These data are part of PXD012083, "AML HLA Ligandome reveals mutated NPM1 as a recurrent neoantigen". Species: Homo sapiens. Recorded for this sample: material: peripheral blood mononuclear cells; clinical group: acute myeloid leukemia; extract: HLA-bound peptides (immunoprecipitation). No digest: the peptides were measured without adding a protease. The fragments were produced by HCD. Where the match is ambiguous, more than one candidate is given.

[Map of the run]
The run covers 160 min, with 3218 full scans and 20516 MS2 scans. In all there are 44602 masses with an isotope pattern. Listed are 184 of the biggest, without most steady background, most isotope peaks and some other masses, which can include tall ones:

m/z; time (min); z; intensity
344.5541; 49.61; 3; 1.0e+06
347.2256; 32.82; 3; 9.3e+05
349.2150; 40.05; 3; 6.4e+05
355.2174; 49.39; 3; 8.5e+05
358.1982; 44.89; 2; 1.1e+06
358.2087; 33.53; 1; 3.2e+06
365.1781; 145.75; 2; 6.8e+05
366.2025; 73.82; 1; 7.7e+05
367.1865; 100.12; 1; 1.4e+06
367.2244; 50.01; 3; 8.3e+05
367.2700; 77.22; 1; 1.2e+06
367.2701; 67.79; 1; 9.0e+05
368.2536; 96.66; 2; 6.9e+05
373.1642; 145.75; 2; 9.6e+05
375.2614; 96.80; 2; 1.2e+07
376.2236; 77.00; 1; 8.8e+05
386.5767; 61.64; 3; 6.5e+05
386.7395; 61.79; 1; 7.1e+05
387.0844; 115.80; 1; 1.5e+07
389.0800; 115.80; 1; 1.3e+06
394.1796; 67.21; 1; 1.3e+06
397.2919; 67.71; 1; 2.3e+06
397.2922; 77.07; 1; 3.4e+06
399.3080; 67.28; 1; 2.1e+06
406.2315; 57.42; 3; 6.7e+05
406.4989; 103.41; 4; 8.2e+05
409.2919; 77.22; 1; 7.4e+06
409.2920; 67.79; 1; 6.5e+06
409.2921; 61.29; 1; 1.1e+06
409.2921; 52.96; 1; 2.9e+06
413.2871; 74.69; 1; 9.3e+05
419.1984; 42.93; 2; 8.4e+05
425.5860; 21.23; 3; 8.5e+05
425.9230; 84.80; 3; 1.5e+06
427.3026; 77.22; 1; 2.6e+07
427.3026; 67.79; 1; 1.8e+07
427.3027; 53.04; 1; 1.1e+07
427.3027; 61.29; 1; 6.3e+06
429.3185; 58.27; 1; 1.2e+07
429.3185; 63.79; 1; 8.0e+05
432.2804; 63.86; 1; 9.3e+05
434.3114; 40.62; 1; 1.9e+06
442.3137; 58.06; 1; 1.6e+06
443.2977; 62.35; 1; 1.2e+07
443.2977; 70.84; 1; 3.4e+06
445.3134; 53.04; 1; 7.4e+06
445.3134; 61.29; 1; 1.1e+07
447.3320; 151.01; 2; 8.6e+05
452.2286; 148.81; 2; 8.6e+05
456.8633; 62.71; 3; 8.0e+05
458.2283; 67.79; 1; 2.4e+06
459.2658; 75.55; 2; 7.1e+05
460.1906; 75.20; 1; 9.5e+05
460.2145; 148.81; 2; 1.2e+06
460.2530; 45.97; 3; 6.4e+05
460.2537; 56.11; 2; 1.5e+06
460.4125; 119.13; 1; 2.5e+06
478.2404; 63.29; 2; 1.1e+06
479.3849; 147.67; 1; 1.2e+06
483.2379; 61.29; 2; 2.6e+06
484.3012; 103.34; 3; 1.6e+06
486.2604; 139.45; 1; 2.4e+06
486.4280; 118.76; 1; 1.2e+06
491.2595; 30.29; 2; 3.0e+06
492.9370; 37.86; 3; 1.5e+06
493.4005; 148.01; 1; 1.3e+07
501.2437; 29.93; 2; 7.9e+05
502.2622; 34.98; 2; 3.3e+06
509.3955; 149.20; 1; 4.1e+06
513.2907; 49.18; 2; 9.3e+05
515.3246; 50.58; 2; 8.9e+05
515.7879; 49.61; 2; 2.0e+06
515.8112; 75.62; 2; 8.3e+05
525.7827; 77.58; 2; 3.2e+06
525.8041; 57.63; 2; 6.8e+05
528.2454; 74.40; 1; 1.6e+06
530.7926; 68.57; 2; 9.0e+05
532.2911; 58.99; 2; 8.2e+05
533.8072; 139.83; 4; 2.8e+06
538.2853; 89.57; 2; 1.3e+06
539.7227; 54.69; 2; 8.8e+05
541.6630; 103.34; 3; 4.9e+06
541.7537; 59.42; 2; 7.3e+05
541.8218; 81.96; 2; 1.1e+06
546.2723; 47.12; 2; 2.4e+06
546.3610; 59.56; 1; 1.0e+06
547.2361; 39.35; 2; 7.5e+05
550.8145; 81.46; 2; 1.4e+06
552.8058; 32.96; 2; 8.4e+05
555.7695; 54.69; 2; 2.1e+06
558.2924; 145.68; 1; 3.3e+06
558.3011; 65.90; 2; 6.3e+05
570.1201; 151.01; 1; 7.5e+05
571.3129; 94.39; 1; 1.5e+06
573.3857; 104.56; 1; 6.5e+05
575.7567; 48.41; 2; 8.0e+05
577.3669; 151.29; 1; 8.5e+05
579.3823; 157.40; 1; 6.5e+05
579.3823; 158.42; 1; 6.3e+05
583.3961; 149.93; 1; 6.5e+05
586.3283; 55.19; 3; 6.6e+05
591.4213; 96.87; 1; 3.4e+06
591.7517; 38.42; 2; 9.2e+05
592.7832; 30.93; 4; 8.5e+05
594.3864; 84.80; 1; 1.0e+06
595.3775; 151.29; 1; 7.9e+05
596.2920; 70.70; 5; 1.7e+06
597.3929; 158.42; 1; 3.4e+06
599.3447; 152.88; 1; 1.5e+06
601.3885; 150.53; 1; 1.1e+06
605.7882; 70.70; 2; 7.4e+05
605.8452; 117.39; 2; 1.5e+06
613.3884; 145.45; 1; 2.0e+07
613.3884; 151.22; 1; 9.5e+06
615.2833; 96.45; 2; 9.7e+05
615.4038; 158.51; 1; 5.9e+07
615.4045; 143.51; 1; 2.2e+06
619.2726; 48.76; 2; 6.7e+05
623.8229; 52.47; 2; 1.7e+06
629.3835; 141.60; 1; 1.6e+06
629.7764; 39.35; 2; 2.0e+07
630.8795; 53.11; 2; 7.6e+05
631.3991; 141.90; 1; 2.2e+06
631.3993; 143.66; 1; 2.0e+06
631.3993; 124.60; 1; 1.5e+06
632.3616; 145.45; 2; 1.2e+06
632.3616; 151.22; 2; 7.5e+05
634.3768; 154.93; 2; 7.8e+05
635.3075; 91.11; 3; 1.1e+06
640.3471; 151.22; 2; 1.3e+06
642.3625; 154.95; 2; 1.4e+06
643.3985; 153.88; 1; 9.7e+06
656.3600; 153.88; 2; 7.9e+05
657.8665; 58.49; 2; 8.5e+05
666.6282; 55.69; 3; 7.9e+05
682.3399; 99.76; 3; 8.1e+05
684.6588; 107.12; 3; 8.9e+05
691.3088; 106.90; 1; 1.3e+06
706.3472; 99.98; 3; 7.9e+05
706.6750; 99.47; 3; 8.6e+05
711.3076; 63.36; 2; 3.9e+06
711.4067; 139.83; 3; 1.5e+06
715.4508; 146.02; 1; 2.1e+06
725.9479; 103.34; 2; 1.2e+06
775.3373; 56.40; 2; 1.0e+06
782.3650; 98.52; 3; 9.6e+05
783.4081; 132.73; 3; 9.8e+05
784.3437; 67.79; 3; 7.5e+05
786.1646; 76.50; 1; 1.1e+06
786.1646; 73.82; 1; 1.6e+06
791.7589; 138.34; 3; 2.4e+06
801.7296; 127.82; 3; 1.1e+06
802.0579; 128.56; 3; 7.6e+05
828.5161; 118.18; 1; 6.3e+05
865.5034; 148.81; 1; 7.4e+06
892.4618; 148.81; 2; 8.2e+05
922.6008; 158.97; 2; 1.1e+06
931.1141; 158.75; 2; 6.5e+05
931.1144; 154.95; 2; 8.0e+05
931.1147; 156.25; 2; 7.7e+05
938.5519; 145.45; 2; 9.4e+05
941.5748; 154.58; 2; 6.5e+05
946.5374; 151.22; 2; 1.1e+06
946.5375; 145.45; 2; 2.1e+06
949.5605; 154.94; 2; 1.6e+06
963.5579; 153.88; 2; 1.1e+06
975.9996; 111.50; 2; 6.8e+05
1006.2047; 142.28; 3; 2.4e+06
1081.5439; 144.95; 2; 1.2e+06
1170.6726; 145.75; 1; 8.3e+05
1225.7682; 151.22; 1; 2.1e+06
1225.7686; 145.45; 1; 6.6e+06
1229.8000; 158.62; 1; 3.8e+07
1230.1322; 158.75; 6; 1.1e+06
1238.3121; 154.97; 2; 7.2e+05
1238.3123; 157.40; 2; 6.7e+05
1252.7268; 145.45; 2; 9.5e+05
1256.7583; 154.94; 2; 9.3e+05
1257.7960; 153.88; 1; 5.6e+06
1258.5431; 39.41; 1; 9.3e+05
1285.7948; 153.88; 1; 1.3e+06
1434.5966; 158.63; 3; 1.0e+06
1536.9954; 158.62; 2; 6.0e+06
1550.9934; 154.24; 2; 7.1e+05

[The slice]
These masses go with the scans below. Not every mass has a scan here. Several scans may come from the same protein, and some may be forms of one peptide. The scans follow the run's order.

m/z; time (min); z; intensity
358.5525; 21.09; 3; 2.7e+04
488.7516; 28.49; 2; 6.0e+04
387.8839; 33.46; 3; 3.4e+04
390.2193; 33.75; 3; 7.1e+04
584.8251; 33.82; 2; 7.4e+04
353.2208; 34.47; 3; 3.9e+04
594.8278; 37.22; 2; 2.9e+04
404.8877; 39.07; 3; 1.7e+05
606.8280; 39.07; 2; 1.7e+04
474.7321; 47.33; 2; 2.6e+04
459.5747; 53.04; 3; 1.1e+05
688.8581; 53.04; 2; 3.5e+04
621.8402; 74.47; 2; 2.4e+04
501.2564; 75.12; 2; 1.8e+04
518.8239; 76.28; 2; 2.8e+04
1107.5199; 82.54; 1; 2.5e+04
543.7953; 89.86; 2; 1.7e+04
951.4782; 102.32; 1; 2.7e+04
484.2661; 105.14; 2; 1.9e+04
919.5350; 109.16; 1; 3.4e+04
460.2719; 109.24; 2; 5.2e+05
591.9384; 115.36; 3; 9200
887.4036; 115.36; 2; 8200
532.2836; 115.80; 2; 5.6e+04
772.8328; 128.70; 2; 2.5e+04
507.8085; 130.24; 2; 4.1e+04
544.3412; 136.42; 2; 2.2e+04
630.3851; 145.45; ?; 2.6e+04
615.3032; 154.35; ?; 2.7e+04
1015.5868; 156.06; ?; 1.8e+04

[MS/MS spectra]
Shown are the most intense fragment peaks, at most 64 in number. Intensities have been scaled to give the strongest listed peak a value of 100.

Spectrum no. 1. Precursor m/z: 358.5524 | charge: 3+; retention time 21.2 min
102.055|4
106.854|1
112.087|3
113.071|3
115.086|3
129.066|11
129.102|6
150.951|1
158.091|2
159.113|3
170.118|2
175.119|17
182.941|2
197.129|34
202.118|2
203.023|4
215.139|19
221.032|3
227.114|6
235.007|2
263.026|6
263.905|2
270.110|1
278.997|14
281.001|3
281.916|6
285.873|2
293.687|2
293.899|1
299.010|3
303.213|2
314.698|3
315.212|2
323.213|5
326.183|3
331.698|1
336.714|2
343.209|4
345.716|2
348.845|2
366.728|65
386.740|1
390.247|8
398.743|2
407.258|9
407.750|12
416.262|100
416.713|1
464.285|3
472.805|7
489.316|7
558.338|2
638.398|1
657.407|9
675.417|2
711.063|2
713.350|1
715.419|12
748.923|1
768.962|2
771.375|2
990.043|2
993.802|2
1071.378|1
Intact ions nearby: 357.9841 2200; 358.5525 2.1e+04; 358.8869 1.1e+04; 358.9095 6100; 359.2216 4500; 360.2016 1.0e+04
Ions assigned:
a1+: 102.055
imm R-NH3: 112.087
y1-NH3+: 158.091
y1+: 175.119
a2+: 215.139
y2+: 303.213
y5-NH3++: 314.698
y5++: 323.213
int(VSR): 343.209
y6++: 366.728
y3+: 390.247
y7-H2O++: 407.258
y7-NH3++: 407.750
y7++: 416.262
y8++: 472.805
y4+: 489.316
y6-NH3+: 715.419
Peptide matches: {"EIVSRVSKR": "near certain, 99%"}
Protein: Ubiquitin-like modifier-activating enzyme 1 (UBA1, P22314)

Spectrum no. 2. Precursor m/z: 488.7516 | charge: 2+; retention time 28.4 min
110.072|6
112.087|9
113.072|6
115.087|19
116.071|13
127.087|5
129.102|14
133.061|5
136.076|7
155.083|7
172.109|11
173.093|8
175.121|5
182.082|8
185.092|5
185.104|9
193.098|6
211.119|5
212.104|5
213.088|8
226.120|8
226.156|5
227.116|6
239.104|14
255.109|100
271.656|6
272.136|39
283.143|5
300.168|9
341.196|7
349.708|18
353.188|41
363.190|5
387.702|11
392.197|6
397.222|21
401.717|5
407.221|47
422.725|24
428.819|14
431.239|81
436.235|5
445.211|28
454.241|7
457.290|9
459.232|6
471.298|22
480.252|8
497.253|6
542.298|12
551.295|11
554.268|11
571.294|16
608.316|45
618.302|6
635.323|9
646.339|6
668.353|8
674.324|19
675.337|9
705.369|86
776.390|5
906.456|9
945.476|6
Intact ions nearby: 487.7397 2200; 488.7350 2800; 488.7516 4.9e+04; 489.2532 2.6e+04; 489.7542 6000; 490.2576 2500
Ions assigned:
imm R-NH3: 112.087
y1+: 115.087
int(GP-CO): 127.087
int(GP): 155.083
y2+: 172.109
y3-H2O+: 211.119
int(PGG): 212.104
int(GPA): 226.120
b2-NH3+: 255.109
b2+: 272.136
int(GPAG): 283.143
y10-NH3++: 422.725
y10++: 431.239
y6+: 480.252
y7+: 551.295
b6+: 554.268
y9+: 705.369
Peptide matches: {"DRGPAGPPGGP-[Amidated]": "near certain, 99%"}
Protein: Collagen alpha-2(V) chain (COL5A2, P05997)

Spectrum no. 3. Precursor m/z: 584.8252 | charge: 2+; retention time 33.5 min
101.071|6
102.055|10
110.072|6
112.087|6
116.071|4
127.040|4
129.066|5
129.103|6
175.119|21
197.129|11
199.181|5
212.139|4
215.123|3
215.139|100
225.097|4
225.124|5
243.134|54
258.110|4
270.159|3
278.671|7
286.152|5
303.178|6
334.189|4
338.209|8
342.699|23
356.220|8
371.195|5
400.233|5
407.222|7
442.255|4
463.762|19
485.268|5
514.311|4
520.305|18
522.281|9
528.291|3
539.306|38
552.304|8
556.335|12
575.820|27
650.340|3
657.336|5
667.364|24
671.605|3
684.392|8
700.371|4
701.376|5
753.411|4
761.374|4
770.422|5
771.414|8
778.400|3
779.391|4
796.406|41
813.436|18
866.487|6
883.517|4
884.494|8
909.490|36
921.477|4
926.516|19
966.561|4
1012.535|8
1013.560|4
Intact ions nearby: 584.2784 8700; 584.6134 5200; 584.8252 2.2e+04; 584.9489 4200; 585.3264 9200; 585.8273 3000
Ions assigned:
imm Q: 101.071
a1+: 102.055
imm R-NH3: 112.087
y1+: 175.119
a2+: 215.139
b2-H2O+: 225.124
b2+: 243.134
int(EQ): 258.110
y4-NH3++: 270.159
y4++: 278.671
y2-NH3+: 286.152
y2+: 303.178
y5-NH3++: 334.189
b3-H2O+: 338.209
y5++: 342.699
b3+: 356.220
int(IEQ): 371.195
y6++: 407.222
y3-NH3+: 442.255
y7++: 463.762
b4+: 485.268
y8++: 520.305
y4-NH3+: 539.306
y4+: 556.335
parent-H2O++: 575.820
y5-NH3+: 667.364
y5+: 684.392
y6-NH3+: 796.406
y6+: 813.436
y7-NH3+: 909.490
y7+: 926.516
Peptide matches: {"EIIEQPRQR": "near certain, 99%"}
Protein: Proto-oncogene c-Rel (REL, Q04864)

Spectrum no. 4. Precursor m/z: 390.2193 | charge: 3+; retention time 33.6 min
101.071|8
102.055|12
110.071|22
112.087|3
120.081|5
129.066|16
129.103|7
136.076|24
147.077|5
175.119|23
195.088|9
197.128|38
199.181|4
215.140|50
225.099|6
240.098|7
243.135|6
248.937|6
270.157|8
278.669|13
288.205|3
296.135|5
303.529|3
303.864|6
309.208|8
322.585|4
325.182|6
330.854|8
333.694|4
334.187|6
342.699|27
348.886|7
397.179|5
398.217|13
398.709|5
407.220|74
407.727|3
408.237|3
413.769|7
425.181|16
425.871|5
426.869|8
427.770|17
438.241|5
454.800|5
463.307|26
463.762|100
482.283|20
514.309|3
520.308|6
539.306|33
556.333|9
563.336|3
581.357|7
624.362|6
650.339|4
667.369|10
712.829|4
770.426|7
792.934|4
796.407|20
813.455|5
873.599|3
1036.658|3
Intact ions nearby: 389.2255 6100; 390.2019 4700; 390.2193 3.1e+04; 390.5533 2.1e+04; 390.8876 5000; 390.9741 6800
Same neutral mass as scan 3, in a different charge state and at about the same time. The peaks in common include that scan's b2+, y1+, y4+, y4++, y5++, y6++, y7++ and y8++.
Ions assigned:
imm Q: 101.071
a1+: 102.055
imm R-NH3: 112.087
y1+: 175.119
a2+: 215.140
b2+: 243.135
y4-NH3++: 270.157
y4++: 278.669
y5-NH3++: 334.187
y5++: 342.699
y6-H2O++: 398.217
y6-NH3++: 398.709
y6++: 407.220
y7++: 463.762
y8++: 520.308
y4-NH3+: 539.306
y4+: 556.333
y5-NH3+: 667.369
y6-NH3+: 796.407
Peptide matches: {"EIIEQPRQR": "near certain, 99%"}
Protein: Proto-oncogene c-Rel (REL, Q04864)

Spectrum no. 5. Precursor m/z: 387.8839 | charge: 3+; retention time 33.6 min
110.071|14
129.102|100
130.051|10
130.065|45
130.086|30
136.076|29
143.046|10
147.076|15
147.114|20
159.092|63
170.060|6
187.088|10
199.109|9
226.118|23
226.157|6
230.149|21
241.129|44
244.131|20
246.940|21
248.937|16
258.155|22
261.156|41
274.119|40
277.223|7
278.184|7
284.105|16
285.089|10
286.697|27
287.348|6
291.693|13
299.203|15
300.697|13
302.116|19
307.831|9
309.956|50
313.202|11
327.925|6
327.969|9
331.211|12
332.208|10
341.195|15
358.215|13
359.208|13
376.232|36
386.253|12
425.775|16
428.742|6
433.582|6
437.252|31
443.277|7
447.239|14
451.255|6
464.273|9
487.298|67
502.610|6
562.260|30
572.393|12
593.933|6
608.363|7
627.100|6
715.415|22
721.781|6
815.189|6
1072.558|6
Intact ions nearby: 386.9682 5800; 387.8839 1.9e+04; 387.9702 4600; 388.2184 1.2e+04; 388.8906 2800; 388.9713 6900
Ions assigned:
y1-H2O+: 129.102
y1-NH3+: 130.086
y1+: 147.114
imm W: 159.092
b2-NH3+: 241.129
y2-NH3+: 244.131
b2+: 258.155
y2+: 261.156
b5-H2O++: 291.693
b5++: 300.697
a3+: 331.211
b3-H2O+: 341.195
b6++: 358.215
b3+: 359.208
int(RTK): 386.253
y3+: 447.239
b7++: 451.255
b4+: 487.298
y4+: 562.260
b6+: 715.415
Peptide matches: {"TRTKIDWNK": "near certain, 99%"}
Protein: F-actin-capping protein subunit alpha-1 (CAPZA1, P52907) (or a close relative)

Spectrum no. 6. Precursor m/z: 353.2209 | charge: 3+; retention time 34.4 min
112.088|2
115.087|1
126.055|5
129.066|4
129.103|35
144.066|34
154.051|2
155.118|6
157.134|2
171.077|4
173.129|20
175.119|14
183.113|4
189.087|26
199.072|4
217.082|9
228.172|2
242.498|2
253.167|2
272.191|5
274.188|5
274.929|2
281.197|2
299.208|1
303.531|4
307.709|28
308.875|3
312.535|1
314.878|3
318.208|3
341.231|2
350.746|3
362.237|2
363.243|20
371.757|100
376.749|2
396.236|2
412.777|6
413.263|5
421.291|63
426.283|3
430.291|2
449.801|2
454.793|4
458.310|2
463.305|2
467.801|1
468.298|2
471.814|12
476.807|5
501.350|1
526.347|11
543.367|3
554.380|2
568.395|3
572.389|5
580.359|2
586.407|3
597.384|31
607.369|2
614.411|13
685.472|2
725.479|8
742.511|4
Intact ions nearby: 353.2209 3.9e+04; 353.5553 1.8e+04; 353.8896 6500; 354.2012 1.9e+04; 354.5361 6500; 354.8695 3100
Ions assigned:
imm R-NH3: 112.088
y1+: 175.119
a2+: 189.087
b2-H2O+: 199.072
b2+: 217.082
int(VK): 228.172
y4++: 272.191
y2+: 274.188
y7+++: 281.197
int(VKA): 299.208
y5++: 307.709
y8+++: 314.878
int(ALR): 341.231
y6-NH3++: 363.243
y6++: 371.757
y7-NH3++: 412.777
y3-NH3+: 413.263
y7++: 421.291
y3+: 430.291
y8-NH3++: 463.305
y8++: 471.814
y4-NH3+: 526.347
y5-NH3+: 597.384
y5+: 614.411
y6-NH3+: 725.479
y6+: 742.511
Peptide matches: {"DTVKALRVR": "near certain, 99%"}
Protein: Monocyte differentiation antigen CD14 (CD14, P08571)

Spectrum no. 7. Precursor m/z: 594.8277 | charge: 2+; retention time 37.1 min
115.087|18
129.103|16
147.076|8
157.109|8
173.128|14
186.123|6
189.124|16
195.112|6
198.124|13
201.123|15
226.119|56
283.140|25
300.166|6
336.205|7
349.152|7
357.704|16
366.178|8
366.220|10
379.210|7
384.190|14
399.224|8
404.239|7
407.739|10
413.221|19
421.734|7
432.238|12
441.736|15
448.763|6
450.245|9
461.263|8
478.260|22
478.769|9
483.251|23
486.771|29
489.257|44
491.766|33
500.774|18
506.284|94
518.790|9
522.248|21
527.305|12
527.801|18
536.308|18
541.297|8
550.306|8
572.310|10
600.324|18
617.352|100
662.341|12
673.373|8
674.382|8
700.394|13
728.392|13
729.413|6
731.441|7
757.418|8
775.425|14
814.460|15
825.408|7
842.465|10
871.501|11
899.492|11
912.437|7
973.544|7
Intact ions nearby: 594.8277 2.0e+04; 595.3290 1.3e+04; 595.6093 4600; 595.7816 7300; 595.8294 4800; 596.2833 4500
Ions assigned:
y2+: 189.124
int(PQG): 283.140
b7++: 357.704
y8++: 379.210
int(PQGT): 384.190
a4+: 404.239
b8-NH3++: 413.221
b8++: 421.734
b4+: 432.238
b9-NH3++: 441.736
b9++: 450.245
a5+: 461.263
b5+: 489.257
b10-H2O++: 491.766
b10++: 500.774
b11-H2O++: 541.297
b11++: 550.306
y6+: 572.310
b6-NH3+: 600.324
b6+: 617.352
y7+: 700.394
y8+: 757.418
b8+: 842.465
b9+: 899.492
Peptide matches: {"RGAFGKPQGTVA": "near certain, 99%"}
Protein: Large ribosomal subunit protein uL16 (RPL10, P27635) (or a close relative)

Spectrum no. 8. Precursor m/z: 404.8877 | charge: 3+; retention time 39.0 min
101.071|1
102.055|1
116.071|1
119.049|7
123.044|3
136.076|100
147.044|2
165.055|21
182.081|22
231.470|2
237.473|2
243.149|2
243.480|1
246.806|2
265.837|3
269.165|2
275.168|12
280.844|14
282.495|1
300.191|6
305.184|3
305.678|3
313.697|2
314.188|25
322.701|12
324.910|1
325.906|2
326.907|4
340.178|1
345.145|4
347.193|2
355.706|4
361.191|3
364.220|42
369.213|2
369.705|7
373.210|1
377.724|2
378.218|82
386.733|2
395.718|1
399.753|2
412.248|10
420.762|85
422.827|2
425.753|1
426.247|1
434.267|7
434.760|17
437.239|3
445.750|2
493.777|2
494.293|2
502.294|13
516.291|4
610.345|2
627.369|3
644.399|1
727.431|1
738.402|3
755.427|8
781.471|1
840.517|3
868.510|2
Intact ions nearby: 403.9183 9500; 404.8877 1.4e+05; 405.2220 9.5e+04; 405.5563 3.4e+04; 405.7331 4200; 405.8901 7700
Ions assigned:
imm Q: 101.071
imm E: 102.055
imm Y: 136.076
y1+: 182.081
b5-H2O++: 305.184
b5-NH3++: 305.678
b5++: 314.188
y2+: 345.145
b6-H2O++: 369.213
b6-NH3++: 369.705
b6++: 378.218
b7-H2O++: 425.753
b7-NH3++: 426.247
b7++: 434.760
b8++: 516.291
b5-NH3+: 610.345
b5+: 627.369
a6+: 727.431
b6-NH3+: 738.402
b6+: 755.427
a7+: 840.517
b7+: 868.510
Peptide matches: {"RRKGEQIYY": "near certain, 99%"}
Protein: Lymphocyte antigen 86 (LY86, O95711)

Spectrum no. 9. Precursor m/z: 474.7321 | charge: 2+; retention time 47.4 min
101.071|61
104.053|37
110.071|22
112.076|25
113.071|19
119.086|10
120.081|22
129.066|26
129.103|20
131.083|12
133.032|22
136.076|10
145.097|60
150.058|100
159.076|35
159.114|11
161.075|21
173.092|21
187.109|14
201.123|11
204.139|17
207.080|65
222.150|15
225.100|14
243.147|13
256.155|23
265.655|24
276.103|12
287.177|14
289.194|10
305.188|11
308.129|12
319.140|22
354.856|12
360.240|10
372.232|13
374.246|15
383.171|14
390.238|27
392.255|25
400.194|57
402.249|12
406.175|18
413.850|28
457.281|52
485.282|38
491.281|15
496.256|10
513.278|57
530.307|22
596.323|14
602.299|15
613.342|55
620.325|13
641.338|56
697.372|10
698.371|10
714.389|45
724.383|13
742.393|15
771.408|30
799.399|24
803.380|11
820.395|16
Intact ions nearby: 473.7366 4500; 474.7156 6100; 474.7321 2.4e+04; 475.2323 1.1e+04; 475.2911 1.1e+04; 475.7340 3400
Ions assigned:
a2+: 101.071
imm M: 104.053
b2+: 129.066
y1+: 150.058
y2+: 207.080
y3+: 308.129
b4-NH3+: 383.171
b4+: 400.194
a5+: 485.282
b5-NH3+: 496.256
b5+: 513.278
a6+: 613.342
b6+: 641.338
a8+: 771.408
b8+: 799.399
y7-NH3+: 803.380
y7+: 820.395
Peptide matches: {"GADRLQTGM": "near certain, 99%"}
Protein: Large ribosomal subunit protein uL16 (RPL10, P27635) (or a close relative)

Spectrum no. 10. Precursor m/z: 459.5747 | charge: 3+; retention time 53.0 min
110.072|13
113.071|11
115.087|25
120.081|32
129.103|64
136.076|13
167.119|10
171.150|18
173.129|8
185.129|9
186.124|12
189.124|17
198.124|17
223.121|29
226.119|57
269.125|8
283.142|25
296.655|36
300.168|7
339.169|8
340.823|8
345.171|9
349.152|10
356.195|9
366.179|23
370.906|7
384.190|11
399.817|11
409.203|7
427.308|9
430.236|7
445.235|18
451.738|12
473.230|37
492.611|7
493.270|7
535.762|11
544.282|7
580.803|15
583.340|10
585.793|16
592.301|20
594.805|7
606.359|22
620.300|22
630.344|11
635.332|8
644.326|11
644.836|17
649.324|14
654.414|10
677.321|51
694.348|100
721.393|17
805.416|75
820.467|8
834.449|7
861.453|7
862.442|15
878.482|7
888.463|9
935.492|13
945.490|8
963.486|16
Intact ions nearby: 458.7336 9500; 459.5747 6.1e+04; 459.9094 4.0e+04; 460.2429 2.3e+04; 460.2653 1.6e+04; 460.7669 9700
Relative to scan 7, this peptide measures about 188.06 Da heavier. The peaks in common include scan 7's y2+. Shifted by that mass, divided by the ion's charge: that scan's b4+ to 620.300 (b6+ here), b5+ to 677.321 (b7+ here), b6+ to 805.416 (b8+ here), b7++ to 451.738 (b9++ here), b9++ to 544.282 (b11++ here).
Ions assigned:
imm F: 120.081
y2+: 189.124
int(PQG): 283.142
b3+: 345.171
int(PQGT): 384.190
a5+: 445.235
b9++: 451.738
b5+: 473.230
b11-NH3++: 535.762
b11++: 544.282
b12-H2O++: 585.793
a6+: 592.301
b12++: 594.805
b6+: 620.300
b13-H2O++: 635.332
a7+: 649.324
b7+: 677.321
b8+: 805.416
Peptide matches: {"GMRGAFGKPQGTVA": "near certain, 99%"}
Protein: Large ribosomal subunit protein uL16 (RPL10, P27635) (or a close relative)

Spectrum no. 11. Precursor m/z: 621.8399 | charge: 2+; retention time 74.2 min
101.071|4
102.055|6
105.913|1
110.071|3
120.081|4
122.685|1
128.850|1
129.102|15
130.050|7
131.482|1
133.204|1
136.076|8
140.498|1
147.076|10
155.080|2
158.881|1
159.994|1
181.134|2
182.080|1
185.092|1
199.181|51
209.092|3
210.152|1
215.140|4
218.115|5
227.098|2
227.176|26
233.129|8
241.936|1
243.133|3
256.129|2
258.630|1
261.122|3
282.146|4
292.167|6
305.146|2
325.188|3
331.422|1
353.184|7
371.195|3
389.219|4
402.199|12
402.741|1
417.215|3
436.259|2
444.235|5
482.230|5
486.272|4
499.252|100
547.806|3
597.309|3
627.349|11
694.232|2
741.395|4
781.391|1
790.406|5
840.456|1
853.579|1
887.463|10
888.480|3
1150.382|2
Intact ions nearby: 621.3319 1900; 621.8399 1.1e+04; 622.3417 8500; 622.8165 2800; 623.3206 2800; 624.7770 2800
Ions assigned:
imm Q: 101.071
imm E: 102.055
y1-NH3+: 130.050
imm Y: 136.076
y1+: 147.076
int(PS): 185.092
a2+: 199.181
int(LE-CO): 215.140
y2+: 218.115
b2+: 227.176
int(PY-CO): 233.129
int(LE): 243.133
int(PSA): 256.129
int(PY): 261.122
int(PPS): 282.146
int(YK): 292.167
y3+: 305.146
int(PPSA): 353.184
int(PYK): 389.219
y4+: 402.199
y8++: 444.235
y5-NH3+: 482.230
int(PYKP): 486.272
y5+: 499.252
y6+: 627.349
y7+: 790.406
y8+: 887.463
Peptide matches: {"LLEPYKPPSAQ": "near certain, 99%"}
Protein: ATPase GET3 (GET3, O43681)

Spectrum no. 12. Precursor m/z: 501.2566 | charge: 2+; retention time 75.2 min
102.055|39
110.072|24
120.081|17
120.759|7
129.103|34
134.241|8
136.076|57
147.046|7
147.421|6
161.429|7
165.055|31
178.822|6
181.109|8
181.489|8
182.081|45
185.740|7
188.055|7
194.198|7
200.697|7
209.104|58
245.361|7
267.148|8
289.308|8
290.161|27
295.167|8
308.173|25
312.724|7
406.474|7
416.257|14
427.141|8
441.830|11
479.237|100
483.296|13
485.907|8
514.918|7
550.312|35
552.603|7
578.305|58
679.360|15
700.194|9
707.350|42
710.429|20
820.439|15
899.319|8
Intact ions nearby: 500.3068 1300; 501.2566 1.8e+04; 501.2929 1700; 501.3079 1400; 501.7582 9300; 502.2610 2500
Ions assigned:
imm E: 102.055
imm H: 110.072
imm Y: 136.076
a2+: 181.109
y1+: 182.081
b2+: 209.104
b3-H2O+: 290.161
y2+: 295.167
b3+: 308.173
b5+: 479.237
a6+: 550.312
b6+: 578.305
b7+: 707.350
b8+: 820.439
Peptide matches: {"HAVGNVELY": "near certain, 99%"}
Protein: Kynureninase (KYNU, Q16719)

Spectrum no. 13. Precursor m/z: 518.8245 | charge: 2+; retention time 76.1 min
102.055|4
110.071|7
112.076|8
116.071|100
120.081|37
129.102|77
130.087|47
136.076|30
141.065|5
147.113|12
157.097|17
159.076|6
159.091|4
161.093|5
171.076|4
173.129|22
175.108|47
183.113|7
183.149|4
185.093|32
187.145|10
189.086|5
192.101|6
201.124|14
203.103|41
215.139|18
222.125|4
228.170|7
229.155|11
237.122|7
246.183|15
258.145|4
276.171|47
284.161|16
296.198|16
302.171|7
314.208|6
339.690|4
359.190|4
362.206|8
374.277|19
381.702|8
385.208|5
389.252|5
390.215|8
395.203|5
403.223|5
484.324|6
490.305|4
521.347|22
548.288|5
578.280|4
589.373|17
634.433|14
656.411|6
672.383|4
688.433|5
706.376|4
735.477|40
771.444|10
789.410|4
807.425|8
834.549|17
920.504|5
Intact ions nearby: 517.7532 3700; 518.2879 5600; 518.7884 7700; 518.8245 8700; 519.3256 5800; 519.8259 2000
Ions assigned:
imm F: 120.081
y1-H2O+: 129.102
y1-NH3+: 130.087
y1+: 147.113
int(TV-CO): 173.129
a2+: 175.108
int(TV-H2O): 183.113
b2-H2O+: 185.093
int(TL-CO): 187.145
int(TV): 201.124
b2+: 203.103
int(TL): 215.139
y2-H2O+: 228.170
y2-NH3+: 229.155
y2+: 246.183
int(FK): 276.171
b3-H2O+: 284.161
int(VTL-H2O): 296.198
b3+: 302.171
int(VTL): 314.208
int(TLF): 362.206
y3+: 374.277
b4-H2O+: 385.208
b4+: 403.223
int(TLFK): 490.305
y4+: 521.347
y5+: 634.433
y6+: 735.477
y7+: 834.549
Peptide matches: {"TTVTLFKVK": "near certain, 99%"}
Protein: Immunoglobulin heavy constant mu (IGHM, P01871)

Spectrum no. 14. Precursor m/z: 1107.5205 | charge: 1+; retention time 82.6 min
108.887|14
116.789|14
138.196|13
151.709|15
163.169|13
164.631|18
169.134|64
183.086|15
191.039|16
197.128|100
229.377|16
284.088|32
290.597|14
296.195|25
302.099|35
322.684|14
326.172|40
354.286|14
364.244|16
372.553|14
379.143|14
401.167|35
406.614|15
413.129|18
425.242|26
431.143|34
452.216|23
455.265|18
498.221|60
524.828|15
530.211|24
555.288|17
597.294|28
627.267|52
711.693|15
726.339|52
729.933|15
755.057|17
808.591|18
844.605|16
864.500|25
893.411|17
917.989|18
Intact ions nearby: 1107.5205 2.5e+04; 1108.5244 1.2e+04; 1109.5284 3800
Ions assigned:
a2+: 169.134
b2+: 197.128
int(EGD-H2O): 284.088
b3+: 296.195
int(EGD): 302.099
int(PVE): 326.172
int(VEGD): 401.167
b4+: 425.242
int(EGDE): 431.143
int(PVEGD): 498.221
b6+: 597.294
int(PVEGDE): 627.267
b7+: 726.339
y8-H2O+: 893.411
Peptide matches: {"VPVEGDEVTY": "near certain, 98%"}
Protein: Calcium-regulated heat-stable protein 1 (CARHSP1, Q9Y2V2) (or a close relative)

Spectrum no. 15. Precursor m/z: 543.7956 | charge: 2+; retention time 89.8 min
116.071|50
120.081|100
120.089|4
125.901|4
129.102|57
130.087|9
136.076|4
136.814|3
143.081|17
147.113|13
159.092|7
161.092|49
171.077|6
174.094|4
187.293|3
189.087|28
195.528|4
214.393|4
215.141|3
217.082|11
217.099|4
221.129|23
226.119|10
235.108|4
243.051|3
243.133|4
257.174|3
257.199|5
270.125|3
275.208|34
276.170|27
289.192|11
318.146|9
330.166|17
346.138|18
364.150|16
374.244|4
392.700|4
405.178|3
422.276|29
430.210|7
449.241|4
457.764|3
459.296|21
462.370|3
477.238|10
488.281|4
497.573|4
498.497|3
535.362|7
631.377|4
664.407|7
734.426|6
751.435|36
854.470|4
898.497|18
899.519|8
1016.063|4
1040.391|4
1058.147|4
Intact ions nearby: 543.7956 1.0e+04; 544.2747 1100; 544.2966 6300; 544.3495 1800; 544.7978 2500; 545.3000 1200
Ions assigned:
imm F: 120.081
y1-H2O+: 129.102
y1-NH3+: 130.087
y1+: 147.113
a2+: 161.092
b2-H2O+: 171.077
b2+: 189.087
int(EI-CO): 215.141
int(SE): 217.082
int(FS-H2O): 217.099
int(FS): 235.108
int(EI): 243.133
y2-H2O+: 257.199
y2+: 275.208
int(FK): 276.170
b3-H2O+: 318.146
int(SEI): 330.166
int(FSE-H2O): 346.138
int(FSE): 364.150
b4-H2O+: 405.178
y3+: 422.276
y4+: 535.362
y5+: 664.407
y6+: 751.435
y7+: 898.497
Peptide matches: {"STFSEIFKK": "near certain, 99%"}
Protein: Transketolase (TKT, P29401)

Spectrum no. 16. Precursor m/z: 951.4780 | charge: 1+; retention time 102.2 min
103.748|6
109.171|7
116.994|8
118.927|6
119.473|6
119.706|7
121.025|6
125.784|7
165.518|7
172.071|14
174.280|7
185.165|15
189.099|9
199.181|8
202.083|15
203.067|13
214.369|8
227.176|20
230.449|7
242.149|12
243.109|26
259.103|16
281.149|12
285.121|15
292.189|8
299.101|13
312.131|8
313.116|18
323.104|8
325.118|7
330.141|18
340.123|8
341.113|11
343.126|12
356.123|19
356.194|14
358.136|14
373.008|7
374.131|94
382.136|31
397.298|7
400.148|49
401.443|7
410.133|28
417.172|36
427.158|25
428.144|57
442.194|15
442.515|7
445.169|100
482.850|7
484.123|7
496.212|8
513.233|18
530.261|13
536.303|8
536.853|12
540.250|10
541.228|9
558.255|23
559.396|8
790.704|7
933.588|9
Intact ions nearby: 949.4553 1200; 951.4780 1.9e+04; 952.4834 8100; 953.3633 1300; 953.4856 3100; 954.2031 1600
Ions assigned:
b2+: 203.067
int(GAI): 242.149
int(NGA): 243.109
int(SNG): 259.103
y2+: 281.149
int(SNGA): 330.141
b4-H2O+: 356.123
int(NGAI): 356.194
b4+: 374.131
a5+: 417.172
b5-H2O+: 427.158
b5-NH3+: 428.144
b5+: 445.169
a6+: 530.261
b6-NH3+: 541.228
b6+: 558.255
Peptide matches: {"DSNGAILVY": "near certain, 99%"}
Protein: Ras-related protein Rab-21 (RAB21, Q9UL25)

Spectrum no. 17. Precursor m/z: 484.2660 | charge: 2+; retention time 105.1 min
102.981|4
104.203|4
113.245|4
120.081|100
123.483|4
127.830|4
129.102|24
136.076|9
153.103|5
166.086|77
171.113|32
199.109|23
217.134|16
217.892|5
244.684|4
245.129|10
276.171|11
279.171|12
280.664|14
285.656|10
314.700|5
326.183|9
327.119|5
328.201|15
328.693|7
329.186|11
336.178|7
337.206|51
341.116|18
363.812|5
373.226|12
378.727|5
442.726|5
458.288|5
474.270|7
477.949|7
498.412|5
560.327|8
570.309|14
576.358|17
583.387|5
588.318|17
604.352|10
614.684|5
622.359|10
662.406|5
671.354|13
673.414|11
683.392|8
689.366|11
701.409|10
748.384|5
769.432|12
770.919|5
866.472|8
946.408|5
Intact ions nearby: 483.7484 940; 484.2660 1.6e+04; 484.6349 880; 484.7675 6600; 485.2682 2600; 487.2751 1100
Ions assigned:
imm F: 120.081
y1+: 166.086
a2+: 171.113
b2+: 199.109
int(PF-CO): 217.134
int(PF): 245.129
int(FK): 276.171
y2+: 279.171
b6-H2O++: 285.656
int(GGTL): 329.186
b7-H2O++: 336.178
int(PFK): 373.226
b4+: 474.270
b6-H2O+: 570.309
b6+: 588.318
y6-H2O+: 604.352
y6+: 622.359
b7-H2O+: 671.354
b7+: 689.366
y7+: 769.432
y8+: 866.472
Peptide matches: {"TPFKGGTLF": "near certain, 99%"}
Protein: Lamina-associated polypeptide 2, isoform alpha (TMPO, P42166)

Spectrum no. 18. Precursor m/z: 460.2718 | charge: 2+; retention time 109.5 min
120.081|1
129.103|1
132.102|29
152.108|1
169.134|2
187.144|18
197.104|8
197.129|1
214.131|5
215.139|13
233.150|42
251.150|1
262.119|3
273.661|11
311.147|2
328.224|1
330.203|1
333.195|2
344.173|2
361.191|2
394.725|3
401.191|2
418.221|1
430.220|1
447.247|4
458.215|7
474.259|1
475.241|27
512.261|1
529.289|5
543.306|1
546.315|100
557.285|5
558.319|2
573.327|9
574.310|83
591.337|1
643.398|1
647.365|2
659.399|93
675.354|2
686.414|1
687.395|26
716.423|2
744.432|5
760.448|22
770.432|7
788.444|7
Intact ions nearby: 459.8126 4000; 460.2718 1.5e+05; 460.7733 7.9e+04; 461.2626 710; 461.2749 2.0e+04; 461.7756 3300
Ions assigned:
imm F: 120.081
y1+: 132.102
b2-NH3+: 197.104
b2+: 214.131
y2-H2O+: 215.139
y2+: 233.150
int(FGG): 262.119
y3-H2O+: 328.224
b3-NH3+: 344.173
b8++: 394.725
b4-NH3+: 401.191
b4+: 418.221
a5+: 447.247
b5-NH3+: 458.215
b5+: 475.241
a6+: 546.315
b6-NH3+: 557.285
b6+: 574.310
a7+: 659.399
b7+: 687.395
a8+: 760.448
b8-H2O+: 770.432
b8+: 788.444
Peptide matches: {"GRFGGVITI": "near certain, 99%"}
Protein: Aquaporin-9 (AQP9, O43315)

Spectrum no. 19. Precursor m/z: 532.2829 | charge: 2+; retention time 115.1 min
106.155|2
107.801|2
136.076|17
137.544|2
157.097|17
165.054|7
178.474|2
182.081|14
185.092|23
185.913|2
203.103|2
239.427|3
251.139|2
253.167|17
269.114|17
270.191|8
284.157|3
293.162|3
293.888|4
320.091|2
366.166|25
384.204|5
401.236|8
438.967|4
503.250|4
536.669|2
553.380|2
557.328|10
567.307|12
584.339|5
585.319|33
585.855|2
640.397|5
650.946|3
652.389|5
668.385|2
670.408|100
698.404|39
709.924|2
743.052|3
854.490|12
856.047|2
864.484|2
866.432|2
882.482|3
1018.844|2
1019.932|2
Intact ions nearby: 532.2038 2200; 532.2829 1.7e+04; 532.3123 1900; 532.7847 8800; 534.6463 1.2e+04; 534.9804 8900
Ions assigned:
imm Y: 136.076
int(PS-CO): 157.097
y1+: 182.081
int(PS): 185.092
b2-NH3+: 253.167
y2+: 269.114
b2+: 270.191
b5-H2O++: 284.157
b5++: 293.162
y3+: 366.166
b3-NH3+: 384.204
b3+: 401.236
b5-H2O+: 567.307
b5+: 585.319
a6+: 670.408
b6+: 698.404
a8+: 854.490
b8-H2O+: 864.484
b8+: 882.482
Peptide matches: {"IRMPSLPSY": "near certain, 99%"}
Protein: Transketolase (TKT, P29401)

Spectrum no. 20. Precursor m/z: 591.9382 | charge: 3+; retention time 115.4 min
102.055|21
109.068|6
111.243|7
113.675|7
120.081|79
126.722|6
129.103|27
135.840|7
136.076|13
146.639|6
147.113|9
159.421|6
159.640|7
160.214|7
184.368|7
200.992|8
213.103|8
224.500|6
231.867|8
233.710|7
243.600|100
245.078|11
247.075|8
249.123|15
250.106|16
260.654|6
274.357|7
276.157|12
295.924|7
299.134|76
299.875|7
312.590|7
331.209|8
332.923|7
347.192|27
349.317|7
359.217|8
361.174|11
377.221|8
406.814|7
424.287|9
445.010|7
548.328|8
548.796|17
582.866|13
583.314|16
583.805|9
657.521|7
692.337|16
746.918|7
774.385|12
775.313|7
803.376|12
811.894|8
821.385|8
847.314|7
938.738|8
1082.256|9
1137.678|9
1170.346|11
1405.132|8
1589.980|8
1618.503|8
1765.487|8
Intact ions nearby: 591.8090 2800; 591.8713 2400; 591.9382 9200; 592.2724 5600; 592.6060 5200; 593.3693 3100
Ions assigned:
imm E: 102.055
imm F: 120.081
y1-H2O+: 129.103
y1+: 147.113
y2+: 276.157
y3+: 347.192
b3-H2O+: 359.217
b3+: 377.221
y6+: 692.337
y7-H2O+: 803.376
y7+: 821.385
Peptide matches: {"TKFNADEFEDMVAEK": "very likely, 90%"}
Protein: Large ribosomal subunit protein uL16 (RPL10, P27635)

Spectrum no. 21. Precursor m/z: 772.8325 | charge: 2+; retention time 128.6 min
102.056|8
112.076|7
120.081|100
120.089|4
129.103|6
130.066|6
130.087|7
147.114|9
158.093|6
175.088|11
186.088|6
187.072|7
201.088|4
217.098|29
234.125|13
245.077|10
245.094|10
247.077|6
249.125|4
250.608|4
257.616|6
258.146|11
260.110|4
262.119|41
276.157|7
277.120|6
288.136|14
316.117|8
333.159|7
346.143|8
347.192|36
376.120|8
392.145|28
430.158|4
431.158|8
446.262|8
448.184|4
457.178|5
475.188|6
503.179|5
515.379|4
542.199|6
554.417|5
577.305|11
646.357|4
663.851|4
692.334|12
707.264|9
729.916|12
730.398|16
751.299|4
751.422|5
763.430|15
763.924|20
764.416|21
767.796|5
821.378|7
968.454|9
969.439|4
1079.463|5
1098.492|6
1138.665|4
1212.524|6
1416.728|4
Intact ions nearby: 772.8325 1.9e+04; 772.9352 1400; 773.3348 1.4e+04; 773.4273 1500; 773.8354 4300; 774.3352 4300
Against scan 20, this peptide measures about 229.14 Da lighter. Shared peaks include that scan's y1+, y2+, y3+, y6+ and y7+.
Ions assigned:
imm E: 102.056
imm F: 120.081
y1-H2O+: 129.103
y1-NH3+: 130.087
y1+: 147.114
int(NA-CO): 158.093
int(NA): 186.088
int(AD): 187.072
int(AE): 201.088
a2+: 234.125
int(DE): 245.077
b2-NH3+: 245.094
int(DM): 247.077
int(EF-CO): 249.125
y2-H2O+: 258.146
b2+: 262.119
y2+: 276.157
int(EF): 277.120
int(ADE): 316.117
b3+: 333.159
int(DMV): 346.143
y3+: 347.192
int(EDM): 376.120
int(NADE): 430.158
b4-NH3+: 431.158
y4+: 446.262
b4+: 448.184
int(EDMV): 475.188
y5+: 577.305
y6+: 692.334
b6-NH3+: 707.264
y7+: 821.378
y8+: 968.454
y9-H2O+: 1079.463
y10+: 1212.524
Peptide matches: {"FNADEFEDMVAEK": "near certain, 99%"}
Protein: Large ribosomal subunit protein uL16 (RPL10, P27635)

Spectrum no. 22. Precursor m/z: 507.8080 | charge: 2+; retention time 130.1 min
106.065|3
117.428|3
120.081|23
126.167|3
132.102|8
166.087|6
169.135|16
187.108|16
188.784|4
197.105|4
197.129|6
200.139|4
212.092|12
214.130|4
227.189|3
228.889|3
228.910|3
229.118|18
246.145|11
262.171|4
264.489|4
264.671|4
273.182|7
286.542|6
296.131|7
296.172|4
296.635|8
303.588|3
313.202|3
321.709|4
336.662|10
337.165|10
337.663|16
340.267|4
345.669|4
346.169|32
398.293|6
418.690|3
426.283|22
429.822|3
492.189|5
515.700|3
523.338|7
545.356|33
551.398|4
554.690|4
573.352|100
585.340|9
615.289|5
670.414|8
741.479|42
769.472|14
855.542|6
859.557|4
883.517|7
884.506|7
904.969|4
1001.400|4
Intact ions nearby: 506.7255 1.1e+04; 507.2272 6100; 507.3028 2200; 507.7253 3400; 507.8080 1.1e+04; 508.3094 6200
Ions assigned:
imm F: 120.081
y1+: 132.102
b2-NH3+: 197.105
b2+: 214.130
y2-NH3+: 229.118
y2+: 246.145
b3-NH3+: 296.172
b3+: 313.202
b4+: 426.283
a5+: 545.356
b5+: 573.352
a7+: 741.479
b7+: 769.472
b8+: 883.517
Peptide matches: {"GRVLFPVNL": "near certain, 99%"}
Protein: Complement receptor type 1 (CR1, P17927)

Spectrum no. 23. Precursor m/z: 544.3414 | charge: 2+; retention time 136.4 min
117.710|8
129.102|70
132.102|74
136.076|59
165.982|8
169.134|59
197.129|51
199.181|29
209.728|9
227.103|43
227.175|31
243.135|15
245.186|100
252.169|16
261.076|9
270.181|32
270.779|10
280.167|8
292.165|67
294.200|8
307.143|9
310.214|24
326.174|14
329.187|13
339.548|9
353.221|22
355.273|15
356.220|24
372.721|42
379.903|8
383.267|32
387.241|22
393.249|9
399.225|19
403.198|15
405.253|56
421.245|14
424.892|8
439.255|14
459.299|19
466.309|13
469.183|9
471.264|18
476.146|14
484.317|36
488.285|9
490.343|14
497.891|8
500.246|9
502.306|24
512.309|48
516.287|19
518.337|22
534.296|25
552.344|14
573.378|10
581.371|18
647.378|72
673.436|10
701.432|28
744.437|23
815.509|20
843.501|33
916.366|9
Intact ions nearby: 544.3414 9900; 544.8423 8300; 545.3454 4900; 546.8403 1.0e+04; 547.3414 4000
Ions assigned:
y1+: 132.102
imm Y: 136.076
y2-H2O+: 227.175
y2+: 245.186
b2+: 292.165
int(PVL): 310.214
int(EPV): 326.174
int(KLL): 355.273
int(LLE): 356.220
b6++: 372.721
b3-H2O+: 387.241
b3+: 405.253
int(LEPV): 439.255
int(KLLE): 484.317
a4+: 490.343
b4+: 518.337
y5-H2O+: 552.344
b5+: 647.378
b6+: 744.437
a7+: 815.509
b7+: 843.501
Peptide matches: {"YKLLEPVLL": "near certain, 99%"}
Protein: Small ribosomal subunit protein uS9 (RPS16, P62249)

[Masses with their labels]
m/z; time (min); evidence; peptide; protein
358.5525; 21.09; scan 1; EIVSRVSKR; UBA1
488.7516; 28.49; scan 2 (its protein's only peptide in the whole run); DRGPAGPPGGP-[Amidated]; COL5A2 (rests on one peptide)
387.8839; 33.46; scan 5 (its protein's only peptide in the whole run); TRTKIDWNK; CAPZA1 (or a close relative) (rests on one peptide)
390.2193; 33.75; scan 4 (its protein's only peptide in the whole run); EIIEQPRQR; REL (rests on one peptide)
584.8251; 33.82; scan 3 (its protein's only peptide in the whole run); EIIEQPRQR; REL (rests on one peptide)
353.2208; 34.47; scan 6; DTVKALRVR; CD14
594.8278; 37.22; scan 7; RGAFGKPQGTVA; RPL10 (or a close relative)
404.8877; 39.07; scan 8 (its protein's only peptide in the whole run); RRKGEQIYY; LY86 (rests on one peptide)
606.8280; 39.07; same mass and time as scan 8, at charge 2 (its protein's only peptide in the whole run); RRKGEQIYY; LY86 (rests on one peptide)
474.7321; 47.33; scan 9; GADRLQTGM; RPL10 (or a close relative)
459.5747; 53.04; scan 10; GMRGAFGKPQGTVA; RPL10 (or a close relative)
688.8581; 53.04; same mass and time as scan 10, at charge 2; GMRGAFGKPQGTVA; RPL10 (or a close relative)
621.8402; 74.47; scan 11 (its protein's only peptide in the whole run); LLEPYKPPSAQ; GET3 (rests on one peptide)
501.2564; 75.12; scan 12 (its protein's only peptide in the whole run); HAVGNVELY; KYNU (rests on one peptide)
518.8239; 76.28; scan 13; TTVTLFKVK; IGHM
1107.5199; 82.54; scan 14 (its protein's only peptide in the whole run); VPVEGDEVTY; CARHSP1 (or a close relative) (rests on one peptide)
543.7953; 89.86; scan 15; STFSEIFKK; TKT
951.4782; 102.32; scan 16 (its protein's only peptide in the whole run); DSNGAILVY; RAB21 (rests on one peptide)
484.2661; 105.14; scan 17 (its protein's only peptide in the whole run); TPFKGGTLF; TMPO (rests on one peptide)
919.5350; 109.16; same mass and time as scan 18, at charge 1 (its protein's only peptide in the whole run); GRFGGVITI; AQP9 (rests on one peptide)
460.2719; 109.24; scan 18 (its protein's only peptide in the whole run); GRFGGVITI; AQP9 (rests on one peptide)
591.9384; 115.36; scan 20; TKFNADEFEDMVAEK; RPL10
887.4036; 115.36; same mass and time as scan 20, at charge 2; TKFNADEFEDMVAEK; RPL10
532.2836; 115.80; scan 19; IRMPSLPSY; TKT
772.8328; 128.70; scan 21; FNADEFEDMVAEK; RPL10
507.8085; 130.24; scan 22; GRVLFPVNL; CR1
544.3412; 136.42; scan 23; YKLLEPVLL; RPS16
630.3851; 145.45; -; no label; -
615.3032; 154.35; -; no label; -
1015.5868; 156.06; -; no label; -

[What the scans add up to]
- Scans 7, 9, 10, 20 and 21: 5 peptides of Large ribosomal subunit protein uL16 (RPL10, P27635). These scans cover residues 107-127 and 174-188 of its 214 residues. 3 of the peptides could also come from a close relative.
- Scans 15 and 19: 2 peptides of Transketolase (TKT, P29401). These scans cover residues 301-309 and 345-353 of its 623 residues.